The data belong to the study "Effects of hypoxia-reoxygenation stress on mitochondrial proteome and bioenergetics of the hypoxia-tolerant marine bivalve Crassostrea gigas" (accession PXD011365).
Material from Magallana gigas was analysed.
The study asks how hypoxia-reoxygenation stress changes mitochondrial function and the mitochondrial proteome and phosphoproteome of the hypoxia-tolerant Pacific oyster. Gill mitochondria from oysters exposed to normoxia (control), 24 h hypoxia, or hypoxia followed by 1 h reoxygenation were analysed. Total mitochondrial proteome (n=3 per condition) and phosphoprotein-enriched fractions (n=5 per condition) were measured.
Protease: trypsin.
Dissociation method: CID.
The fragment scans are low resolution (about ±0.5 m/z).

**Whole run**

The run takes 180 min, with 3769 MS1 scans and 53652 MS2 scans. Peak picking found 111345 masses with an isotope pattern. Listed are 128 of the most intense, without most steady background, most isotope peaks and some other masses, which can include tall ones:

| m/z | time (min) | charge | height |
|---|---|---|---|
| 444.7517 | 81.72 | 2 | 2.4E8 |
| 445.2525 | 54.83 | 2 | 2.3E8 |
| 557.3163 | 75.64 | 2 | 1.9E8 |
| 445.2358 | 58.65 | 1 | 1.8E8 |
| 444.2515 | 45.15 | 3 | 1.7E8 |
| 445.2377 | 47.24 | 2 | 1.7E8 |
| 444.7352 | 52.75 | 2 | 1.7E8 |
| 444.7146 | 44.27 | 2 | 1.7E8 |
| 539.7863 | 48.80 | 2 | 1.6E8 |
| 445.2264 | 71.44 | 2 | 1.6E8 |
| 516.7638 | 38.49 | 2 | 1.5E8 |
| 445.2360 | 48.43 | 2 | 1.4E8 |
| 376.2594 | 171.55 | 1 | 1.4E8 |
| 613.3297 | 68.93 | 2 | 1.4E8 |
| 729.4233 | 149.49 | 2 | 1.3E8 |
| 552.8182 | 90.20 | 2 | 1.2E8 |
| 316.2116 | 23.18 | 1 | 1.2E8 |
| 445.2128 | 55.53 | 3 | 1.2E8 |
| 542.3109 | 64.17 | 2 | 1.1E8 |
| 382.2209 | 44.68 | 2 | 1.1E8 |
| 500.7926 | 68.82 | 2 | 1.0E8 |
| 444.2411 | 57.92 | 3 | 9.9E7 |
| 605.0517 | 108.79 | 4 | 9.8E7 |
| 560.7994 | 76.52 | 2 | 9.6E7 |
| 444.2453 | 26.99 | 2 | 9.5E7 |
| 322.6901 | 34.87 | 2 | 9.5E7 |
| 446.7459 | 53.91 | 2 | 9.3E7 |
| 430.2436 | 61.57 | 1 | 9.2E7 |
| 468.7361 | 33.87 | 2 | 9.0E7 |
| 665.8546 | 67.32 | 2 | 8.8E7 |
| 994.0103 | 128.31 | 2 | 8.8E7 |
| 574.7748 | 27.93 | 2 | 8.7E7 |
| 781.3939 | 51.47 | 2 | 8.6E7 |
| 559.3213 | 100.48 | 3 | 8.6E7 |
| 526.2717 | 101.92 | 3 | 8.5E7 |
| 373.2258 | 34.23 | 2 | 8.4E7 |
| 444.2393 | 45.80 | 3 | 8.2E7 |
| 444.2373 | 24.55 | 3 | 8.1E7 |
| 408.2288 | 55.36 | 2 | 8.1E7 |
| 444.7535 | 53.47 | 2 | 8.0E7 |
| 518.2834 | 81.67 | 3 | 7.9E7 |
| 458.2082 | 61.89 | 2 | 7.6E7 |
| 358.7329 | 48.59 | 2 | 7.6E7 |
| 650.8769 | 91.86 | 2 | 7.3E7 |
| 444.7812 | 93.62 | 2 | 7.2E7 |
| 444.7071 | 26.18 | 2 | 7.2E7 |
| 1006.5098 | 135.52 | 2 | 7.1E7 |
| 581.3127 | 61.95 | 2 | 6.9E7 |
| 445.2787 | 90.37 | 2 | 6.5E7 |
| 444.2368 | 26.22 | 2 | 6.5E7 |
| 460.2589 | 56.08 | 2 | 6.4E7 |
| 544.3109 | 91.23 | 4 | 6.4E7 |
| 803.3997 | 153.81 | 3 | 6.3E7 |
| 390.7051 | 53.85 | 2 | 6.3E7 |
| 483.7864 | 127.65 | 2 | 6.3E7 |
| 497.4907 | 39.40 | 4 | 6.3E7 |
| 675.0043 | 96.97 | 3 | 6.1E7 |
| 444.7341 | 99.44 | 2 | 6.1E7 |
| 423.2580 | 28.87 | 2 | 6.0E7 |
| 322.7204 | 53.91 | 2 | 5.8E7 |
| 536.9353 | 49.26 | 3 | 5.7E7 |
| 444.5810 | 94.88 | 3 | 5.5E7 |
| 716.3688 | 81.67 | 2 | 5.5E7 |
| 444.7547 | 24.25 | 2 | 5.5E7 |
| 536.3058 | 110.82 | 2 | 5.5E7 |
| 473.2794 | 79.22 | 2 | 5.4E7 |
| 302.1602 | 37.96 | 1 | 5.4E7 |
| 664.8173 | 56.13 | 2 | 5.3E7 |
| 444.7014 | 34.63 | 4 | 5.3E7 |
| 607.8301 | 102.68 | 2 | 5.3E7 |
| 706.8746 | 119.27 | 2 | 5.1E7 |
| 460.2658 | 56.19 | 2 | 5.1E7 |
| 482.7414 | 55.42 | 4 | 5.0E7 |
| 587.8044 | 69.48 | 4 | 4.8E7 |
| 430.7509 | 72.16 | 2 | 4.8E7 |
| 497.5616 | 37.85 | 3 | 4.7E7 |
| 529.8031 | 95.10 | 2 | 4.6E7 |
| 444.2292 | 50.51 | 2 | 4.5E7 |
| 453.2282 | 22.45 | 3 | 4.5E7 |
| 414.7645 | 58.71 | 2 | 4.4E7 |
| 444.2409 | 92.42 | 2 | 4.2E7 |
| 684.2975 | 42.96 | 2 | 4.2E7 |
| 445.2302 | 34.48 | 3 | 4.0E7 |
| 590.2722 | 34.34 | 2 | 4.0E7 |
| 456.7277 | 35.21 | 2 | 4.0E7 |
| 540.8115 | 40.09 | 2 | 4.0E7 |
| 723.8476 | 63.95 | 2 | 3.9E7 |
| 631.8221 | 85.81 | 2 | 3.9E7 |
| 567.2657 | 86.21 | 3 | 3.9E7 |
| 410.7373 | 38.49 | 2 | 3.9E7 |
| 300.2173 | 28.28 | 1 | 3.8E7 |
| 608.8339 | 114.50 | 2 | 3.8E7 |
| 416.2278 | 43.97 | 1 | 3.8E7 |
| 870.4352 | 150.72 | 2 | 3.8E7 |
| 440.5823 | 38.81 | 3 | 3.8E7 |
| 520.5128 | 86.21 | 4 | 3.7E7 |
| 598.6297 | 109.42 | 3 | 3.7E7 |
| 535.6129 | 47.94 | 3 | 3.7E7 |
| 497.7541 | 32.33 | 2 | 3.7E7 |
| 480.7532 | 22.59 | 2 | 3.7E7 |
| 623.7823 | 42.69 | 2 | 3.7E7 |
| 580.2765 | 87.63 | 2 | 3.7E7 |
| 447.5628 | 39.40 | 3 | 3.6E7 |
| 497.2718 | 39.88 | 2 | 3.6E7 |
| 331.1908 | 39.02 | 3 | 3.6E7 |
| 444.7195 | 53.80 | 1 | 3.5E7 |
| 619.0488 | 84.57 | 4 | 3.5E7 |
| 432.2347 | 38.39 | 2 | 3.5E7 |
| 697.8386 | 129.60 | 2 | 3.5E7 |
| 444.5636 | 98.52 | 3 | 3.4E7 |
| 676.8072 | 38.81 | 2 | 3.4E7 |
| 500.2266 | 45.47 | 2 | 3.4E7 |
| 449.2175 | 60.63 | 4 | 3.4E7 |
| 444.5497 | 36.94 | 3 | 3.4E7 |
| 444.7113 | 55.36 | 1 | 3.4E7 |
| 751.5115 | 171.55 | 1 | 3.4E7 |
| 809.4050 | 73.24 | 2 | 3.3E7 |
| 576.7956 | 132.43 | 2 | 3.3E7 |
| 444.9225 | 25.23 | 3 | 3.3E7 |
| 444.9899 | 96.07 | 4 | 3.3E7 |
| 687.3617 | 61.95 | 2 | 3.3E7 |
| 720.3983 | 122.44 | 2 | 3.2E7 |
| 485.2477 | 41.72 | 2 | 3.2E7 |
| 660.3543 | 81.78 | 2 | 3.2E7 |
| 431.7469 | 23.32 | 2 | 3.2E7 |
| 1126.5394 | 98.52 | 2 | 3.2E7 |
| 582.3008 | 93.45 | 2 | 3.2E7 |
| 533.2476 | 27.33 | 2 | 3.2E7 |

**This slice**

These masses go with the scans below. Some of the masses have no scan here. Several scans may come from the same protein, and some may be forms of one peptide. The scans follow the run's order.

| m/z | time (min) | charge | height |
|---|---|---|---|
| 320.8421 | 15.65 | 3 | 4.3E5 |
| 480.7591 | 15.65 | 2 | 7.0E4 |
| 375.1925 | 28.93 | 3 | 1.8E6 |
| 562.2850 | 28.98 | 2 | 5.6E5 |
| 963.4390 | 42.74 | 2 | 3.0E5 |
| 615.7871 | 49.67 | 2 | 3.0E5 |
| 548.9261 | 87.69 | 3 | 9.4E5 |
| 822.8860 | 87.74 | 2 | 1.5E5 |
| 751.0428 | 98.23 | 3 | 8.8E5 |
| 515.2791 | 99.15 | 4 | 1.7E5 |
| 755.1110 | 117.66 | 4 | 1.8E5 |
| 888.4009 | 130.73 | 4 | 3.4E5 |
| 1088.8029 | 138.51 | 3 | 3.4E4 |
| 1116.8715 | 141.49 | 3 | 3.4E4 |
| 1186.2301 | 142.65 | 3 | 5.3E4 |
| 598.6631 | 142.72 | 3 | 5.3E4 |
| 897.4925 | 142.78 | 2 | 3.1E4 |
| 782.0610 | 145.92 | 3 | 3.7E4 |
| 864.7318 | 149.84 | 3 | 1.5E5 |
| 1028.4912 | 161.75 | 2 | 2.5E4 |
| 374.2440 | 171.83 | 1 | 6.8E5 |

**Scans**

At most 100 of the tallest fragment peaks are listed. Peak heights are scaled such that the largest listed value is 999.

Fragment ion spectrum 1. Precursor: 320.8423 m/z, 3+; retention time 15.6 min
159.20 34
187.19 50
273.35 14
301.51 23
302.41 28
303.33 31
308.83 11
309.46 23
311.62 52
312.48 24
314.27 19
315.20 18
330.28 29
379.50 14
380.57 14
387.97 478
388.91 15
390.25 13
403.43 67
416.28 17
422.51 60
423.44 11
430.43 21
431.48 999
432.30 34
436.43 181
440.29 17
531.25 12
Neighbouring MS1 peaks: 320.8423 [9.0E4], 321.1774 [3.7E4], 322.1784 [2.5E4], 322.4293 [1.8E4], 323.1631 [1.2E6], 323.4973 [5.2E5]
Labelled peaks: 159.20: a2+, 187.19: b2+, 302.41: b3+, 303.33: y2+, 387.97: y6++, 430.43: b4+, 431.48: y7++
ID: VSDKDLQR (prob. 0.99)

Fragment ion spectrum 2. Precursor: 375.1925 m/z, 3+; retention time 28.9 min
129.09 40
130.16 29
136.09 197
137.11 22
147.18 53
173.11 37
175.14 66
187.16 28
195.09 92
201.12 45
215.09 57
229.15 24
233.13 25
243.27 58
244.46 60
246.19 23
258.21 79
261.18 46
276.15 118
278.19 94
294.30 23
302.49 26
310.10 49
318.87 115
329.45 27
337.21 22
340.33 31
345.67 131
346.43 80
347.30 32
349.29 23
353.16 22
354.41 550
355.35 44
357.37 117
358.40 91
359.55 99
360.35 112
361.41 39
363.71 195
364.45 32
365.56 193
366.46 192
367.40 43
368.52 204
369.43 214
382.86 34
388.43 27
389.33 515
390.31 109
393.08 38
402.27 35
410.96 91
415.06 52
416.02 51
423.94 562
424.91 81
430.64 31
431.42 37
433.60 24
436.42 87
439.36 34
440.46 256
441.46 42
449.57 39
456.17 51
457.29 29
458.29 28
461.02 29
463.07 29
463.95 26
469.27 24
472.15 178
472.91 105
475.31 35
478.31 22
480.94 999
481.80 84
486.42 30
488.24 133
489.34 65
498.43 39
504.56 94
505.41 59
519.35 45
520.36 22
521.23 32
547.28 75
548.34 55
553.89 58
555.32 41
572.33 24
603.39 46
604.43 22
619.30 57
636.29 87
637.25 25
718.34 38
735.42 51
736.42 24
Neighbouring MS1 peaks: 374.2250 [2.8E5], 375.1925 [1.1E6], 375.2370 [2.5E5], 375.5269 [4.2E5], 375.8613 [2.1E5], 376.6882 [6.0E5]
Labelled peaks: 136.09: imm. Y, 147.18: y1+, 276.15: y2+, 278.19: b2+, 318.87: b5++, 357.37: y6-H2O++, 368.52: b6++, 369.43: p-H2O+++, 389.33: y3+, 390.31: y3+ isotope, 393.08: b3+, 423.94: y7++, 480.94: y8++, 488.24: y4+, 521.23: b4+, 603.39: y5+, 604.43: y5+ isotope, 636.29: b5+, 637.25: b5+ isotope, 735.42: b6+, 736.42: b6+ isotope
ID: YNDKDVLEK (prob. 0.99)

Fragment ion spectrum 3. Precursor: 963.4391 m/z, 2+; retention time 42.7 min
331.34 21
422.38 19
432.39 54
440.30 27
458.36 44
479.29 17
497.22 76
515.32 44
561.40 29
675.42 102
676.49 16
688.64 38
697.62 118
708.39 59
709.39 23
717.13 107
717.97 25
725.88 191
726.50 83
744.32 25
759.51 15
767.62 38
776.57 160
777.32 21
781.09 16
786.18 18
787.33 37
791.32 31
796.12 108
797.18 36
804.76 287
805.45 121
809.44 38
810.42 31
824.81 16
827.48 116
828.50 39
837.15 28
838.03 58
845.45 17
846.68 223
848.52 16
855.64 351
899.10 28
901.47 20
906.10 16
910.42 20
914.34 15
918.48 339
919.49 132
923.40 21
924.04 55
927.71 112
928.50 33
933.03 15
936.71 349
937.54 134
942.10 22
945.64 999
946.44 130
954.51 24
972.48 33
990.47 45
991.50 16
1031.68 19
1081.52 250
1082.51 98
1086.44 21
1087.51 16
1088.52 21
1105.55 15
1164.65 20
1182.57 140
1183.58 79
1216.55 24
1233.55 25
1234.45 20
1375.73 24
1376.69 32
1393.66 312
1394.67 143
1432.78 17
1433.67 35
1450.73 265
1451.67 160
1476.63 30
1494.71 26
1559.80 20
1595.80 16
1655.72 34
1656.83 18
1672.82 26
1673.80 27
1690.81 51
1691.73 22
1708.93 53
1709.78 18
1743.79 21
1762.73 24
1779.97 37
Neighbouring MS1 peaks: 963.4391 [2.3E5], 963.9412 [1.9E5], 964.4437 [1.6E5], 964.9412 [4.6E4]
Labelled peaks: 331.34: y3+, 432.39: y4+, 458.36: b5-H2O+, 515.32: b6-H2O+, 561.40: y5+, 675.42: y6+, 676.49: y6+ isotope, 697.62: y12++, 717.13: y13-H2O++, 725.88: y13++, 744.32: b8+, 776.57: y14++, 787.33: y7-NH3+, 796.12: y15-H2O++, 804.76: y15++, 827.48: b9-H2O+, 845.45: b9+, 846.68: y16-H2O++, 855.64: y16++, 899.10: y17++, 901.47: y8-NH3+, 918.48: y8+, 919.49: y8+ isotope, 954.51: p-H2O++, 990.47: b10-H2O+, 1081.52: y9+, 1082.51: y9+ isotope, 1182.57: y10+, 1183.58: y10+ isotope, 1233.55: b12-H2O+, 1375.73: y12-H2O+, 1376.69: y12-NH3+, 1393.66: y12+, 1394.67: y12+ isotope, 1433.67: y13-NH3+, 1450.73: y13+, 1451.67: y13+ isotope, 1476.63: b14-H2O+, 1494.71: b14+, 1690.81: b16-H2O+, 1762.73: b17-NH3+
ID: ESTGTGPNTYNENETIAK (prob. 0.99)

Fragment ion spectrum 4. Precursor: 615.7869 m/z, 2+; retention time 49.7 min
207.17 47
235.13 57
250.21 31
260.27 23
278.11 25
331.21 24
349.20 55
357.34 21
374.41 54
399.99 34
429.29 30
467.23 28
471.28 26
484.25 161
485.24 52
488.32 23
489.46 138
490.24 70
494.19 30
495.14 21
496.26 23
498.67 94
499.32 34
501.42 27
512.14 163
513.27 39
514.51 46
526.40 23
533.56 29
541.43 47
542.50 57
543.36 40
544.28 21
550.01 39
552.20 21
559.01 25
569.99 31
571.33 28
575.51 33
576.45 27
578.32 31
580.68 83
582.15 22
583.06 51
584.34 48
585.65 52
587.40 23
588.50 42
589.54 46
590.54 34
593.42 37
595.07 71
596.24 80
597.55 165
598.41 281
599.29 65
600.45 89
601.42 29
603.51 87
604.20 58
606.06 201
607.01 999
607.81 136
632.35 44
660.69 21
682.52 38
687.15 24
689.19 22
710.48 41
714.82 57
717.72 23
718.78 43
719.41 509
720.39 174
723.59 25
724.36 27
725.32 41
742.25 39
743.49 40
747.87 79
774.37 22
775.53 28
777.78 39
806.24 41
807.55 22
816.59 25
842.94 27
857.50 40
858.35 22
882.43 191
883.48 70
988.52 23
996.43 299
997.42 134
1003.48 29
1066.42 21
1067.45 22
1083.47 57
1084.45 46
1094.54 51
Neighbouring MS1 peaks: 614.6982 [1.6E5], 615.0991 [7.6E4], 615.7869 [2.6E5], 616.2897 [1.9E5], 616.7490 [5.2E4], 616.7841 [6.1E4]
Labelled peaks: 207.17: a2+, 235.13: b2+, 260.27: y2+, 331.21: b3-H2O+, 349.20: b3+, 471.28: y4-H2O+, 484.25: a4+, 489.46: y4+, 494.19: b4-H2O+, 498.67: y8++, 512.14: b4+, 513.27: b4+ isotope, 596.24: b5-NH3+, 607.01: p-H2O++, 719.41: y6+, 720.39: y6+ isotope, 724.36: b6-H2O+, 725.32: b6-NH3+, 742.25: b6+, 882.43: y7+, 883.48: y7+ isotope, 996.43: y8+, 997.42: y8+ isotope, 1067.45: b9-NH3+, 1083.47: y9+
ID: FSNYTEN[+0.9840]NLK (prob. 0.95)

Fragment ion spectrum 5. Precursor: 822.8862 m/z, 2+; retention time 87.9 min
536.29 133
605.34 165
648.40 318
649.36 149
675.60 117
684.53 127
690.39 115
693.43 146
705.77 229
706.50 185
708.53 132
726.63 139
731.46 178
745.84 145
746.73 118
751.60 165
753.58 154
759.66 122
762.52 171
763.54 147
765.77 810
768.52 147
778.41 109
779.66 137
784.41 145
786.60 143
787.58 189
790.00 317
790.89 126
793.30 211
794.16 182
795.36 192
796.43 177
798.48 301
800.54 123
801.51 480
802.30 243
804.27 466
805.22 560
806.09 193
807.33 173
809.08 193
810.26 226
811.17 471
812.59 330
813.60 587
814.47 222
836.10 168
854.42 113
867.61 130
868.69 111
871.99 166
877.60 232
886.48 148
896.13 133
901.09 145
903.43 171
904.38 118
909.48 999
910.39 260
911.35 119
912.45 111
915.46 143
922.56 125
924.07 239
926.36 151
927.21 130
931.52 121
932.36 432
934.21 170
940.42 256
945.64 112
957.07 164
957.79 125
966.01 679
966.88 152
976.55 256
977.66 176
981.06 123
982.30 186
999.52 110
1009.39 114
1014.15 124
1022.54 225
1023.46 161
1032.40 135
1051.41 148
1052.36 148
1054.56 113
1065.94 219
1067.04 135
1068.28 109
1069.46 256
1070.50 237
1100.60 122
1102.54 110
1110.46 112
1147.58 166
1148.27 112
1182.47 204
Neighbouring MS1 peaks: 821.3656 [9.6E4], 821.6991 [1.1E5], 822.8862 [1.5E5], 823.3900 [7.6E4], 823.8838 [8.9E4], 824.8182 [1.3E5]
Labelled peaks: 648.40: y5+, 649.36: y5+ isotope, 811.17: y6+, 813.60: p-H2O++, 940.42: y7+, 1069.46: y8+, 1182.47: y9+
ID: YADLLEEYKDEEK (prob. 0.90)

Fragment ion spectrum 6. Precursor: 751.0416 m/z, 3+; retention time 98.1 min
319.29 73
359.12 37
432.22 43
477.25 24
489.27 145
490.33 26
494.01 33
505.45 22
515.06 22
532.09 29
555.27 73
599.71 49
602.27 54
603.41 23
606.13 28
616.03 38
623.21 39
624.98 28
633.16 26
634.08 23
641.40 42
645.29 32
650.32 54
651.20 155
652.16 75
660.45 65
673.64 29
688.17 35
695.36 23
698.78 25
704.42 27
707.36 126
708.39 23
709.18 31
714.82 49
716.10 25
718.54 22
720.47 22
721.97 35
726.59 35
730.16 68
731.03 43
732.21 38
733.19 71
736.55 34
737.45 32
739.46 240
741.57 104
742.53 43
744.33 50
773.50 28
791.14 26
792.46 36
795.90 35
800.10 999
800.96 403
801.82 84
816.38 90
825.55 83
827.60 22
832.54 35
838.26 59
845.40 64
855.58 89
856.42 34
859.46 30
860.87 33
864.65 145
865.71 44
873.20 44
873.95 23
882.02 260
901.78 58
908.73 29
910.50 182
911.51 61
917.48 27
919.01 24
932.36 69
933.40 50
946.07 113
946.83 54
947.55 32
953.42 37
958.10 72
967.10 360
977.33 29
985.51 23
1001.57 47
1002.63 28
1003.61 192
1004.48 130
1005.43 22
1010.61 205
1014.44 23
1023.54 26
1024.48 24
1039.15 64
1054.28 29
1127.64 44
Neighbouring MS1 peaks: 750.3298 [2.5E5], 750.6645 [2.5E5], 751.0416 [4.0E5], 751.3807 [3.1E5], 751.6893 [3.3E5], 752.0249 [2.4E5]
Labelled peaks: 319.29: y3+, 432.22: y4+, 489.27: y5+, 490.33: y5+ isotope, 651.20: b11-H2O++, 816.38: b14-H2O++, 825.55: b14++, 845.40: y8+, 882.02: b15++, 967.10: b17++, 1003.61: y10+, 1004.48: y10+ isotope, 1010.61: b18++
ID: RFEVLVNC[+57.0215]TEASDQLGLSGR (prob. 0.99)

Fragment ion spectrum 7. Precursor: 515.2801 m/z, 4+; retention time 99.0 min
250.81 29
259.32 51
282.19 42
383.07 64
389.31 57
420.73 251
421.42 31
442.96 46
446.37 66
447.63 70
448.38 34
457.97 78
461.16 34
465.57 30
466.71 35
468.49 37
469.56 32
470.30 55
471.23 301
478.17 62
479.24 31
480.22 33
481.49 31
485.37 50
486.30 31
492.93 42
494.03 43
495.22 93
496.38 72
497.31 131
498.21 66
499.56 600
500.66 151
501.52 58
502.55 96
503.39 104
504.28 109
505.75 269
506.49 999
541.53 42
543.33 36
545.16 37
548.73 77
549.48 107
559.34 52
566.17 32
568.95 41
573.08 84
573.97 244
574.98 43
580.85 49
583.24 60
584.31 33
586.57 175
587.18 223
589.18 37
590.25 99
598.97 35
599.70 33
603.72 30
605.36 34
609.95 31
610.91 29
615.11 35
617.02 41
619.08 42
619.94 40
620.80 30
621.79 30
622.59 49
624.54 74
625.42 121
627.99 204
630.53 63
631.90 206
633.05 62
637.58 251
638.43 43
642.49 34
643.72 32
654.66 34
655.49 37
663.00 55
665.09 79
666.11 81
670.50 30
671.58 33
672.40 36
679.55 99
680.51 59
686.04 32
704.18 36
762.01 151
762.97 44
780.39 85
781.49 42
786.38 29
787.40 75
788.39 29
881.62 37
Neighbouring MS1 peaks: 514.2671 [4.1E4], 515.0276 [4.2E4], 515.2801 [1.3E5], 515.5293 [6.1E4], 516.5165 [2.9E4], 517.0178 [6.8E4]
Labelled peaks: -
ID: unknown

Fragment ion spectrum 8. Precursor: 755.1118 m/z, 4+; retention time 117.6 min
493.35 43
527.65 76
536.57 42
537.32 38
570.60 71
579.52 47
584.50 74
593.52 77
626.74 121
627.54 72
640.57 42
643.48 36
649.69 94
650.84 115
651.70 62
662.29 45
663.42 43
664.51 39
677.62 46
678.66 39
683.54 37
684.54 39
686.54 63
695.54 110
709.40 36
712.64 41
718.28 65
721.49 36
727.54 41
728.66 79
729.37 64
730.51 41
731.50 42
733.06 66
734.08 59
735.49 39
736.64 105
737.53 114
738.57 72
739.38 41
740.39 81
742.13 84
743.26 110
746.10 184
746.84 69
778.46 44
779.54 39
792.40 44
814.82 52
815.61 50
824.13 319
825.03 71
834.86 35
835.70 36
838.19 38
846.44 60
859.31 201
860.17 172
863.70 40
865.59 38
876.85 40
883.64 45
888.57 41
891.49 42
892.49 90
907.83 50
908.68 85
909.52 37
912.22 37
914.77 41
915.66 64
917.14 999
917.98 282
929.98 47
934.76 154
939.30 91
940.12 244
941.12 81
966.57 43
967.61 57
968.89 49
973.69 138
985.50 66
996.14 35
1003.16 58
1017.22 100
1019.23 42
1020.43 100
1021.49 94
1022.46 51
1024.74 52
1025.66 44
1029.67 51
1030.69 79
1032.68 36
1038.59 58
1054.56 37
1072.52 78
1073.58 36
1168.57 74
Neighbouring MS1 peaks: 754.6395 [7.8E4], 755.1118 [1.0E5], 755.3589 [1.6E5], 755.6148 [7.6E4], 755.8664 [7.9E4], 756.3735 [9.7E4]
Labelled peaks: 649.69: y16+++, 650.84: b11++, 695.54: y11++, 742.13: b13-H2O++, 824.13: y13++, 859.31: y14++, 917.14: y15++, 973.69: y16++, 985.50: b8+, 1017.22: y17++
ID: LYLHVTEESLDAEQC[+57.0215]DTLETLHSWK (prob. 0.99)

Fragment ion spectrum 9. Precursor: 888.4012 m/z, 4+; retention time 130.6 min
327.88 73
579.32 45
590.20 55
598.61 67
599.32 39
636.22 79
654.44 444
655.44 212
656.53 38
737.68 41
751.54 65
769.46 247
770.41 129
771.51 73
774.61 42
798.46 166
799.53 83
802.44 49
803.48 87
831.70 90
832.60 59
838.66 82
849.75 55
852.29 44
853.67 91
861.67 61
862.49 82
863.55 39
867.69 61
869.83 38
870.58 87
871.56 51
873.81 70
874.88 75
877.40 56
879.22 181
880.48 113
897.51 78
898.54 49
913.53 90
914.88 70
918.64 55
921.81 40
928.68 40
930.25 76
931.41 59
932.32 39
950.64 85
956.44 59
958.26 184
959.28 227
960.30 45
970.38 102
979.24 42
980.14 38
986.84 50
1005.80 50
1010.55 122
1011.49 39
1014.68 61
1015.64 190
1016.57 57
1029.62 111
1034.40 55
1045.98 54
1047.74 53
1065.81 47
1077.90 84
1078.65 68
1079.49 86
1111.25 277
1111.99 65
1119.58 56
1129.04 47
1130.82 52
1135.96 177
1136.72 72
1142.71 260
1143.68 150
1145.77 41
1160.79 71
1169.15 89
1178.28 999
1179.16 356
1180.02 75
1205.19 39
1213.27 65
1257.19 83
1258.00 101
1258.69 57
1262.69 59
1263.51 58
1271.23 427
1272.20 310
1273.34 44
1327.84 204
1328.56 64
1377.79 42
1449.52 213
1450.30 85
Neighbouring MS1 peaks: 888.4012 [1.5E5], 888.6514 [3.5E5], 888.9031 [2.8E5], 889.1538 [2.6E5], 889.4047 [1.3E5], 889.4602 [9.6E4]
Labelled peaks: -
ID: no confident match

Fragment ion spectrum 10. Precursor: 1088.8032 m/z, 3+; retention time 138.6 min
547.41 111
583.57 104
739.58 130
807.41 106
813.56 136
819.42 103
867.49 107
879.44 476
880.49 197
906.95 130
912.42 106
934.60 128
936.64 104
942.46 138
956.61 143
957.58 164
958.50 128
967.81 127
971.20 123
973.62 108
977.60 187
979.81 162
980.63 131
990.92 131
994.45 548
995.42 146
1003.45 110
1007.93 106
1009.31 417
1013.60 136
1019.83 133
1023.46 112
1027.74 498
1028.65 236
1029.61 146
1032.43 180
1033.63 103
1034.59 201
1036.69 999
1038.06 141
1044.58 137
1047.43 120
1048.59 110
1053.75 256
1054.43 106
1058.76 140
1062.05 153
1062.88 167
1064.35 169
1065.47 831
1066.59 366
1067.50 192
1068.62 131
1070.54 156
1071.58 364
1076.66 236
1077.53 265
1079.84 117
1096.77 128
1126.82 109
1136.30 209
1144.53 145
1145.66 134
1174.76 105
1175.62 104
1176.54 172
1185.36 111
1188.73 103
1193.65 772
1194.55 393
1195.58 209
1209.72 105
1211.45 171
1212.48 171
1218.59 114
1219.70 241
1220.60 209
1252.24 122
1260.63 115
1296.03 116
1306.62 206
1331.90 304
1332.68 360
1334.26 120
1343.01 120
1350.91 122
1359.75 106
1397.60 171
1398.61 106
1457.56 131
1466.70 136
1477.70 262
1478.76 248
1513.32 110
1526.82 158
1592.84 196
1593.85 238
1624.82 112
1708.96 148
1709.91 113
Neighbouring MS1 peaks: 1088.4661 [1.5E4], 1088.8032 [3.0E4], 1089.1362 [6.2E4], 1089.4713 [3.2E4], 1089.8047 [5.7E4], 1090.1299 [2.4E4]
Labelled peaks: 547.41: y4+, 739.58: y13++, 879.44: y7+, 880.49: y7+ isotope, 934.60: y16++, 994.45: y8+, 995.42: y8+ isotope, 1027.74: y17++, 1036.69: b17++, 1047.43: b9-NH3+ or y9-H2O+, 1065.47: y9+, 1066.59: y9+ isotope, 1144.53: y19++, 1176.54: y10-NH3+, 1193.65: b20++ or y10+, 1306.62: y11+, 1331.90: y22++, 1359.75: b23++, 1397.60: b11+, 1398.61: b11+ isotope, 1477.70: y13+, 1478.76: y13+ isotope, 1624.82: y14+
ID: GKEQC[+57.0215]PNYSFWQDFGNLQADGC[+57.0215]DLVC[+57.0215]R (prob. 0.99)

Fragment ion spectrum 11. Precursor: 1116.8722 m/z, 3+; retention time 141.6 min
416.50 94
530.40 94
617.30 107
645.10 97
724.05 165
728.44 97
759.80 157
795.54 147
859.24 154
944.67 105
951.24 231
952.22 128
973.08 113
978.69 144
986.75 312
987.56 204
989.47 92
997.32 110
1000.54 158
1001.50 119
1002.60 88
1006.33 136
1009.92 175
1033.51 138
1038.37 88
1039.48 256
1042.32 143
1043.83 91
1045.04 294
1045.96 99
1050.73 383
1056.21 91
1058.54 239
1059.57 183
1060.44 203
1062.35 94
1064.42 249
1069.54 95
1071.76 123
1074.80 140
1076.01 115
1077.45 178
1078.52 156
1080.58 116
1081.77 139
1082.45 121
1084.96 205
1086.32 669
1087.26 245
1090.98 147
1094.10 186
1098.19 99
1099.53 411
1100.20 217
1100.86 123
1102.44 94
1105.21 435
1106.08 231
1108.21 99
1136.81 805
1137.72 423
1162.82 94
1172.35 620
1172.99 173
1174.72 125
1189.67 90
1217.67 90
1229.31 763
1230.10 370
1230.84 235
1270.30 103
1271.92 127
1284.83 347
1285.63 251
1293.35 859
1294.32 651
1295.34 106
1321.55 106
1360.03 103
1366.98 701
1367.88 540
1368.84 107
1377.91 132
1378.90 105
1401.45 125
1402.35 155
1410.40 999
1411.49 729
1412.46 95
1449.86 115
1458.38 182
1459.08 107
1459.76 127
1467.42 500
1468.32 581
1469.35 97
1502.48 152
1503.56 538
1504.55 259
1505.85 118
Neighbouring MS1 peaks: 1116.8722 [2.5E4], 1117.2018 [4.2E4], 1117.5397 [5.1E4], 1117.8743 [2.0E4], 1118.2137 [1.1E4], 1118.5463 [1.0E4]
Labelled peaks: 617.30: y5+ or b6+, 859.24: y17++, 944.67: y8+, 951.24: y19++, 986.75: y20++, 1006.33: b9+, 1050.73: y21++, 1058.54: y10+, 1059.57: y10+ isotope, 1060.44: b10-NH3+, 1077.45: b10+, 1080.58: b22++, 1086.32: y22++, 1136.81: y23++, 1172.35: y24++, 1174.72: b24++, 1189.67: y11+, 1229.31: y25++, 1293.35: y26++, 1366.98: y27++ or b28++, 1410.40: y28++, 1459.76: b30++, 1467.42: y29++
ID: TDQANSFQNATAQAALQAASAVMGGPTEEGQKR (prob. 0.99)

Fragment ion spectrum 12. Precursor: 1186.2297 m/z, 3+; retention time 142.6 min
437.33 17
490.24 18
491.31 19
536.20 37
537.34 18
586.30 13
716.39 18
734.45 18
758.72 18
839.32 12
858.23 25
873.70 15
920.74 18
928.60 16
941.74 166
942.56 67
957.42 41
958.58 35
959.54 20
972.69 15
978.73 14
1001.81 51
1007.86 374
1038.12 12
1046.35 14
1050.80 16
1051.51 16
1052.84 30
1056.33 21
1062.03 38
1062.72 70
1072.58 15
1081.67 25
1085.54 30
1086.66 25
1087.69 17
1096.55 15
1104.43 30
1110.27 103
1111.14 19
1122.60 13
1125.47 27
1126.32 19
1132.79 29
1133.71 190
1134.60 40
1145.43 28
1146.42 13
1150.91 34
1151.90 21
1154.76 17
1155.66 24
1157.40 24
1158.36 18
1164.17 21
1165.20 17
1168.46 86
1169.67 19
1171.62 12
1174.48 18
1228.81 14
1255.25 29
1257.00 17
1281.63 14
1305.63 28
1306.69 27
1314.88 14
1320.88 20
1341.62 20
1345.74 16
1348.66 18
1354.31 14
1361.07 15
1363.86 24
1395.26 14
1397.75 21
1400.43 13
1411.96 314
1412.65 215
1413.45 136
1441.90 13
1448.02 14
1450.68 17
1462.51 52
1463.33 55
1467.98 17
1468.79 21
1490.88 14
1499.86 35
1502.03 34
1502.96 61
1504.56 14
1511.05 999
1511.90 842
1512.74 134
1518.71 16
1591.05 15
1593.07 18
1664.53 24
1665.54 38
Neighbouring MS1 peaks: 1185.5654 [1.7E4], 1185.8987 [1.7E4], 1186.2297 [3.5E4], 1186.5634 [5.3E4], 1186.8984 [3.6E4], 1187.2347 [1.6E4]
Labelled peaks: -
ID: unassigned

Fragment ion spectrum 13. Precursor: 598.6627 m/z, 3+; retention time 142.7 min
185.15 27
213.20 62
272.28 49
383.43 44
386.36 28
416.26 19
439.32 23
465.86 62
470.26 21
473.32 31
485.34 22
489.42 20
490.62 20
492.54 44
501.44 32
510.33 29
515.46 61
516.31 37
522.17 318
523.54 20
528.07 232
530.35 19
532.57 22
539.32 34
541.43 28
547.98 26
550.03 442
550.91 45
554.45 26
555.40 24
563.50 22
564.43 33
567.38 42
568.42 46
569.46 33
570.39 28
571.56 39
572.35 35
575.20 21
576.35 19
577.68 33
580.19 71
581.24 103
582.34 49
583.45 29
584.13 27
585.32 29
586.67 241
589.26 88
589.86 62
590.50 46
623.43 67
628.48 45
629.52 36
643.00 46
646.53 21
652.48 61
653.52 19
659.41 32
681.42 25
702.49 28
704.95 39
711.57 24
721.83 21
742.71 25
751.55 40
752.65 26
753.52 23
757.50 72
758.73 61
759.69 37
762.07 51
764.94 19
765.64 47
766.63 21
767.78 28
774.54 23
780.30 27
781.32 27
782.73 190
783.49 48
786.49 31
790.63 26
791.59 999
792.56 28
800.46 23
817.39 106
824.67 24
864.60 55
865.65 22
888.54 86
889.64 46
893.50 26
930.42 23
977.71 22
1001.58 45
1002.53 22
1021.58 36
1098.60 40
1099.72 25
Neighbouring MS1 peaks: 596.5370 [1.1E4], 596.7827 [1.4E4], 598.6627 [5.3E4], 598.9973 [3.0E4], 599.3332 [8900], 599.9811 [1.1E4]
Labelled peaks: 185.15: a2+, 213.20: b2+, 272.28: y2+, 473.32: y4+, 510.33: b5+, 522.17: y9++, 586.67: y10++, 623.43: b6+, 751.55: b7+, 782.73: y14-H2O++, 791.59: y14++, 817.39: y7+, 864.60: b8+, 865.65: b8+ isotope, 930.42: y8+, 977.71: b9+
ID: LVPSLLQILDDNSNPR (prob. 0.99)

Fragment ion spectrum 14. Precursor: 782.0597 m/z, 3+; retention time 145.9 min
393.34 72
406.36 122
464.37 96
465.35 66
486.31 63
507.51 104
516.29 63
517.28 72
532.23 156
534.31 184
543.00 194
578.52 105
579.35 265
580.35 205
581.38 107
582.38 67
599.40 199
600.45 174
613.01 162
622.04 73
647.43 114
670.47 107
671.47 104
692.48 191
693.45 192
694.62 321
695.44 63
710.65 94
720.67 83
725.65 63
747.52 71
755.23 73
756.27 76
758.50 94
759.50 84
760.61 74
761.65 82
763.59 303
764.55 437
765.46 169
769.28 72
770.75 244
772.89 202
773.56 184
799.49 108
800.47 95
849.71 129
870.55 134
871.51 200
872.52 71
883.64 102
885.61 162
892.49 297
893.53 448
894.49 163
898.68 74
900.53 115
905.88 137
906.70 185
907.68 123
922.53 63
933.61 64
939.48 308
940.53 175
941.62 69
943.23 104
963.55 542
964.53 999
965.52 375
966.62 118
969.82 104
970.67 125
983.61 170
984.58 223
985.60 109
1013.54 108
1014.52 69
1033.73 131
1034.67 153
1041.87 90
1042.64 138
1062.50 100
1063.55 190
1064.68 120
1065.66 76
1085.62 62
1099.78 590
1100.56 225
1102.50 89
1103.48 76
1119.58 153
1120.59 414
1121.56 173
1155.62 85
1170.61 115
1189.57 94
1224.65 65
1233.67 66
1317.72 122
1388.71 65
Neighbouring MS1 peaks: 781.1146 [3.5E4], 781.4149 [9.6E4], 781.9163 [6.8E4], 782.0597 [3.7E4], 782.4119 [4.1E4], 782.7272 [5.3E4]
Labelled peaks: 406.36: y3+, 507.51: b10++, 516.29: y4-H2O+, 517.28: y4-NH3+, 532.23: b5+, 534.31: y4+, 543.00: b11++, 578.52: b12++, 613.01: b13-H2O++, 647.43: y5+, 694.62: b14-H2O++, 763.59: y13-H2O++, 849.71: b16++ or y15-H2O++, 900.53: b9+, 905.88: b17++, 922.53: y7-NH3+, 933.61: y17-H2O++, 939.48: y7+, 940.53: y7+ isotope, 1013.54: b10+, 1014.52: b10+ isotope, 1085.62: y8-NH3+, 1099.78: b20++, 1102.50: y8+, 1103.48: y8+ isotope, 1155.62: b12+, 1189.57: y9+, 1224.65: b13-H2O+, 1388.71: b14-NH3+
ID: FNAQAPATVIAASYYELQQMK (prob. 0.99)

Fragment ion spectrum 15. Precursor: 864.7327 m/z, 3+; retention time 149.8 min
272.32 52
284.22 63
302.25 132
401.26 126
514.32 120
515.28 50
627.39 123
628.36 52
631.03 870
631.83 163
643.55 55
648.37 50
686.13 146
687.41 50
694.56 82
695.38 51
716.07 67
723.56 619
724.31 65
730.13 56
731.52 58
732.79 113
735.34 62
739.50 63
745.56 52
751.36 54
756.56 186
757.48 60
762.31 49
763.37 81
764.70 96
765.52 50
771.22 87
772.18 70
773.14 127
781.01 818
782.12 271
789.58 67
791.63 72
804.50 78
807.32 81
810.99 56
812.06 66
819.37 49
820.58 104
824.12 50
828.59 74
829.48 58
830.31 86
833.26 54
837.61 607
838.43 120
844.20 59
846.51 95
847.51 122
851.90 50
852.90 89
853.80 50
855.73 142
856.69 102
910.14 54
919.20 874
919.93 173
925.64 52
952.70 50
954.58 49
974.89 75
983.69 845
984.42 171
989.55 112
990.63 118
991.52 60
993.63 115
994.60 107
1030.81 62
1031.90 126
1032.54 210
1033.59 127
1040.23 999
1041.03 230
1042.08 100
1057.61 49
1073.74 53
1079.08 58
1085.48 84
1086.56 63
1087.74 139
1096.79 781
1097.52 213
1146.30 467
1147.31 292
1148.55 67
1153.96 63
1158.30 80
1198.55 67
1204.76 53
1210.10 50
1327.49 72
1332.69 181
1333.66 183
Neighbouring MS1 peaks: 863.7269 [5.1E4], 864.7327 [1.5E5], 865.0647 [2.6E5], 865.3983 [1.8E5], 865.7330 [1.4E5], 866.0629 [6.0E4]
Labelled peaks: 272.32: y2+, 284.22: b2-H2O+, 302.25: b2+, 401.26: y3+ or b3+, 514.32: b4+, 515.28: b4+ isotope, 627.39: b5+, 628.36: b5+ isotope, 631.03: y11++, 723.56: y13++, 756.56: b6+, 757.48: b6+ isotope, 764.70: y20+++, 781.01: y14++, 837.61: y15++, 919.20: y16++, 983.69: y17++, 1032.54: b8+, 1033.59: b8+ isotope, 1040.23: y18++, 1087.74: b19-H2O++ or y19-H2O++, 1096.79: y19++ or b19++, 1146.30: y20++, 1204.76: b10+, 1332.69: b11+, 1333.66: b11+ isotope
ID: DWVILEYLDGQPYGSHC[+71.0371]GSEPR (prob. 0.55)

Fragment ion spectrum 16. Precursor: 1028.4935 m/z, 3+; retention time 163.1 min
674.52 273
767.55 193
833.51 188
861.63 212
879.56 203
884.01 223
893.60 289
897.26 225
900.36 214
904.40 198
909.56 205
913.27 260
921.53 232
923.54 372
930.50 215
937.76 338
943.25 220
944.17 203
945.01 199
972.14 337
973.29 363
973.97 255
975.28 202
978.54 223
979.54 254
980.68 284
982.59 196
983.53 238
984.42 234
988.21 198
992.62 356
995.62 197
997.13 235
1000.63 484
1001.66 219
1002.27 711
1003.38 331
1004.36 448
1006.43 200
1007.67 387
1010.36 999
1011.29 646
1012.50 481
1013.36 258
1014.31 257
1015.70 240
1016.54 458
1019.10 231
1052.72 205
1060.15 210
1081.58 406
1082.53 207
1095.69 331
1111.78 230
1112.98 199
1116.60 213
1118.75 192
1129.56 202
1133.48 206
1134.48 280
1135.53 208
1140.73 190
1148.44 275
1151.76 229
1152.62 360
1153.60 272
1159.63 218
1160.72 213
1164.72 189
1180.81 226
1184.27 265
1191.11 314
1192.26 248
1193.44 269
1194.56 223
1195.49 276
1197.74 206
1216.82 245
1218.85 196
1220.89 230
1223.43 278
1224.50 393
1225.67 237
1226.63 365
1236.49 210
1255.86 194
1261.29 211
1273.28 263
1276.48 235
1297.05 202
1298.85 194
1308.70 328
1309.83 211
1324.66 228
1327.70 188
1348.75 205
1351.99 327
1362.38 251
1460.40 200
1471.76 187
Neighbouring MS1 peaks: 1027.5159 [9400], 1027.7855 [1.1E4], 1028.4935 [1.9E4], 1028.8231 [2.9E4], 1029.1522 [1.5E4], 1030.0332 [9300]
Labelled peaks: -
ID: unassigned

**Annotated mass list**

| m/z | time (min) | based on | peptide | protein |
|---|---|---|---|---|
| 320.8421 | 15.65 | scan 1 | VSDKDLQR | MRH domain-containing protein (A0A8W8KJE6) |
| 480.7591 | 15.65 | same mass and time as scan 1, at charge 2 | VSDKDLQR | MRH domain-containing protein (A0A8W8KJE6) |
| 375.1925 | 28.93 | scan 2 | YNDKDVLEK | IRS-type PTB domain-containing protein (A0A8W8JPL8) |
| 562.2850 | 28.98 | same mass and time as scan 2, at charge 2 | YNDKDVLEK | IRS-type PTB domain-containing protein (A0A8W8JPL8) |
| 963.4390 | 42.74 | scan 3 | ESTGTGPNTYNENETIAK | Vacuolar protein sorting-associated protein 26B (A0A8W8NGI4) |
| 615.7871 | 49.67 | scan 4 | FSNYTEN[+0.9840]NLK | Large ribosomal subunit protein mL50 (K1Q9L1) |
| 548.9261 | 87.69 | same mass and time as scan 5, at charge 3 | YADLLEEYKDEEK | pyridoxal 5'-phosphate synthase (K1QPQ6) |
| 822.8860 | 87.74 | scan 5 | YADLLEEYKDEEK | pyridoxal 5'-phosphate synthase (K1QPQ6) |
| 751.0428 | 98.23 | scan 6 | RFEVLVNC[+57.0215]TEASDQLGLSGR | IRS-type PTB domain-containing protein (A0A8W8JPL8) |
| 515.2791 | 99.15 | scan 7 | no label | - |
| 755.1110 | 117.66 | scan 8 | LYLHVTEESLDAEQC[+57.0215]DTLETLHSWK | IRS-type PTB domain-containing protein (A0A8W8JPL8) |
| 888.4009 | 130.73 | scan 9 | no label | - |
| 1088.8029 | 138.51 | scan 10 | GKEQC[+57.0215]PNYSFWQDFGNLQADGC[+57.0215]DLVC[+57.0215]R | MRH domain-containing protein (A0A8W8KJE6) |
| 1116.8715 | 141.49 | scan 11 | TDQANSFQNATAQAALQAASAVMGGPTEEGQKR | Regulator of differentiation 1 (K1PR25) |
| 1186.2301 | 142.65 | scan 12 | no label | - |
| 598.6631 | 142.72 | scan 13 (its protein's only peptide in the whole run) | LVPSLLQILDDNSNPR | Importin-5 (A0A8W8IRR7) (rests on one peptide) |
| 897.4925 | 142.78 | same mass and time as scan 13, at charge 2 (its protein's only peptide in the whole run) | LVPSLLQILDDNSNPR | Importin-5 (A0A8W8IRR7) (rests on one peptide) |
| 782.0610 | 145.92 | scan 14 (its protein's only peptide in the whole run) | FNAQAPATVIAASYYELQQMK | Protein phosphatase (K1P2F2) (rests on one peptide) |
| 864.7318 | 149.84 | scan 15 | DWVILEYLDGQPYGSHC[+71.0371]GSEPR (uncertain) | MRH domain-containing protein (A0A8W8KJE6), if the peptide is right |
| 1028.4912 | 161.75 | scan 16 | no label | - |
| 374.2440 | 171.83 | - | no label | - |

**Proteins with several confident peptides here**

- Scans 1 and 10: 2 peptides of MRH domain-containing protein (A0A8W8KJE6, Magallana gigas). These scans cover residues 43-50 and 229-255 of its 286 residues. Scan 15 may belong here too.
- Scans 2, 6 and 8: 3 peptides of IRS-type PTB domain-containing protein (A0A8W8JPL8, Magallana gigas). These scans cover residues 85-93 and 139-183 of its 250 residues.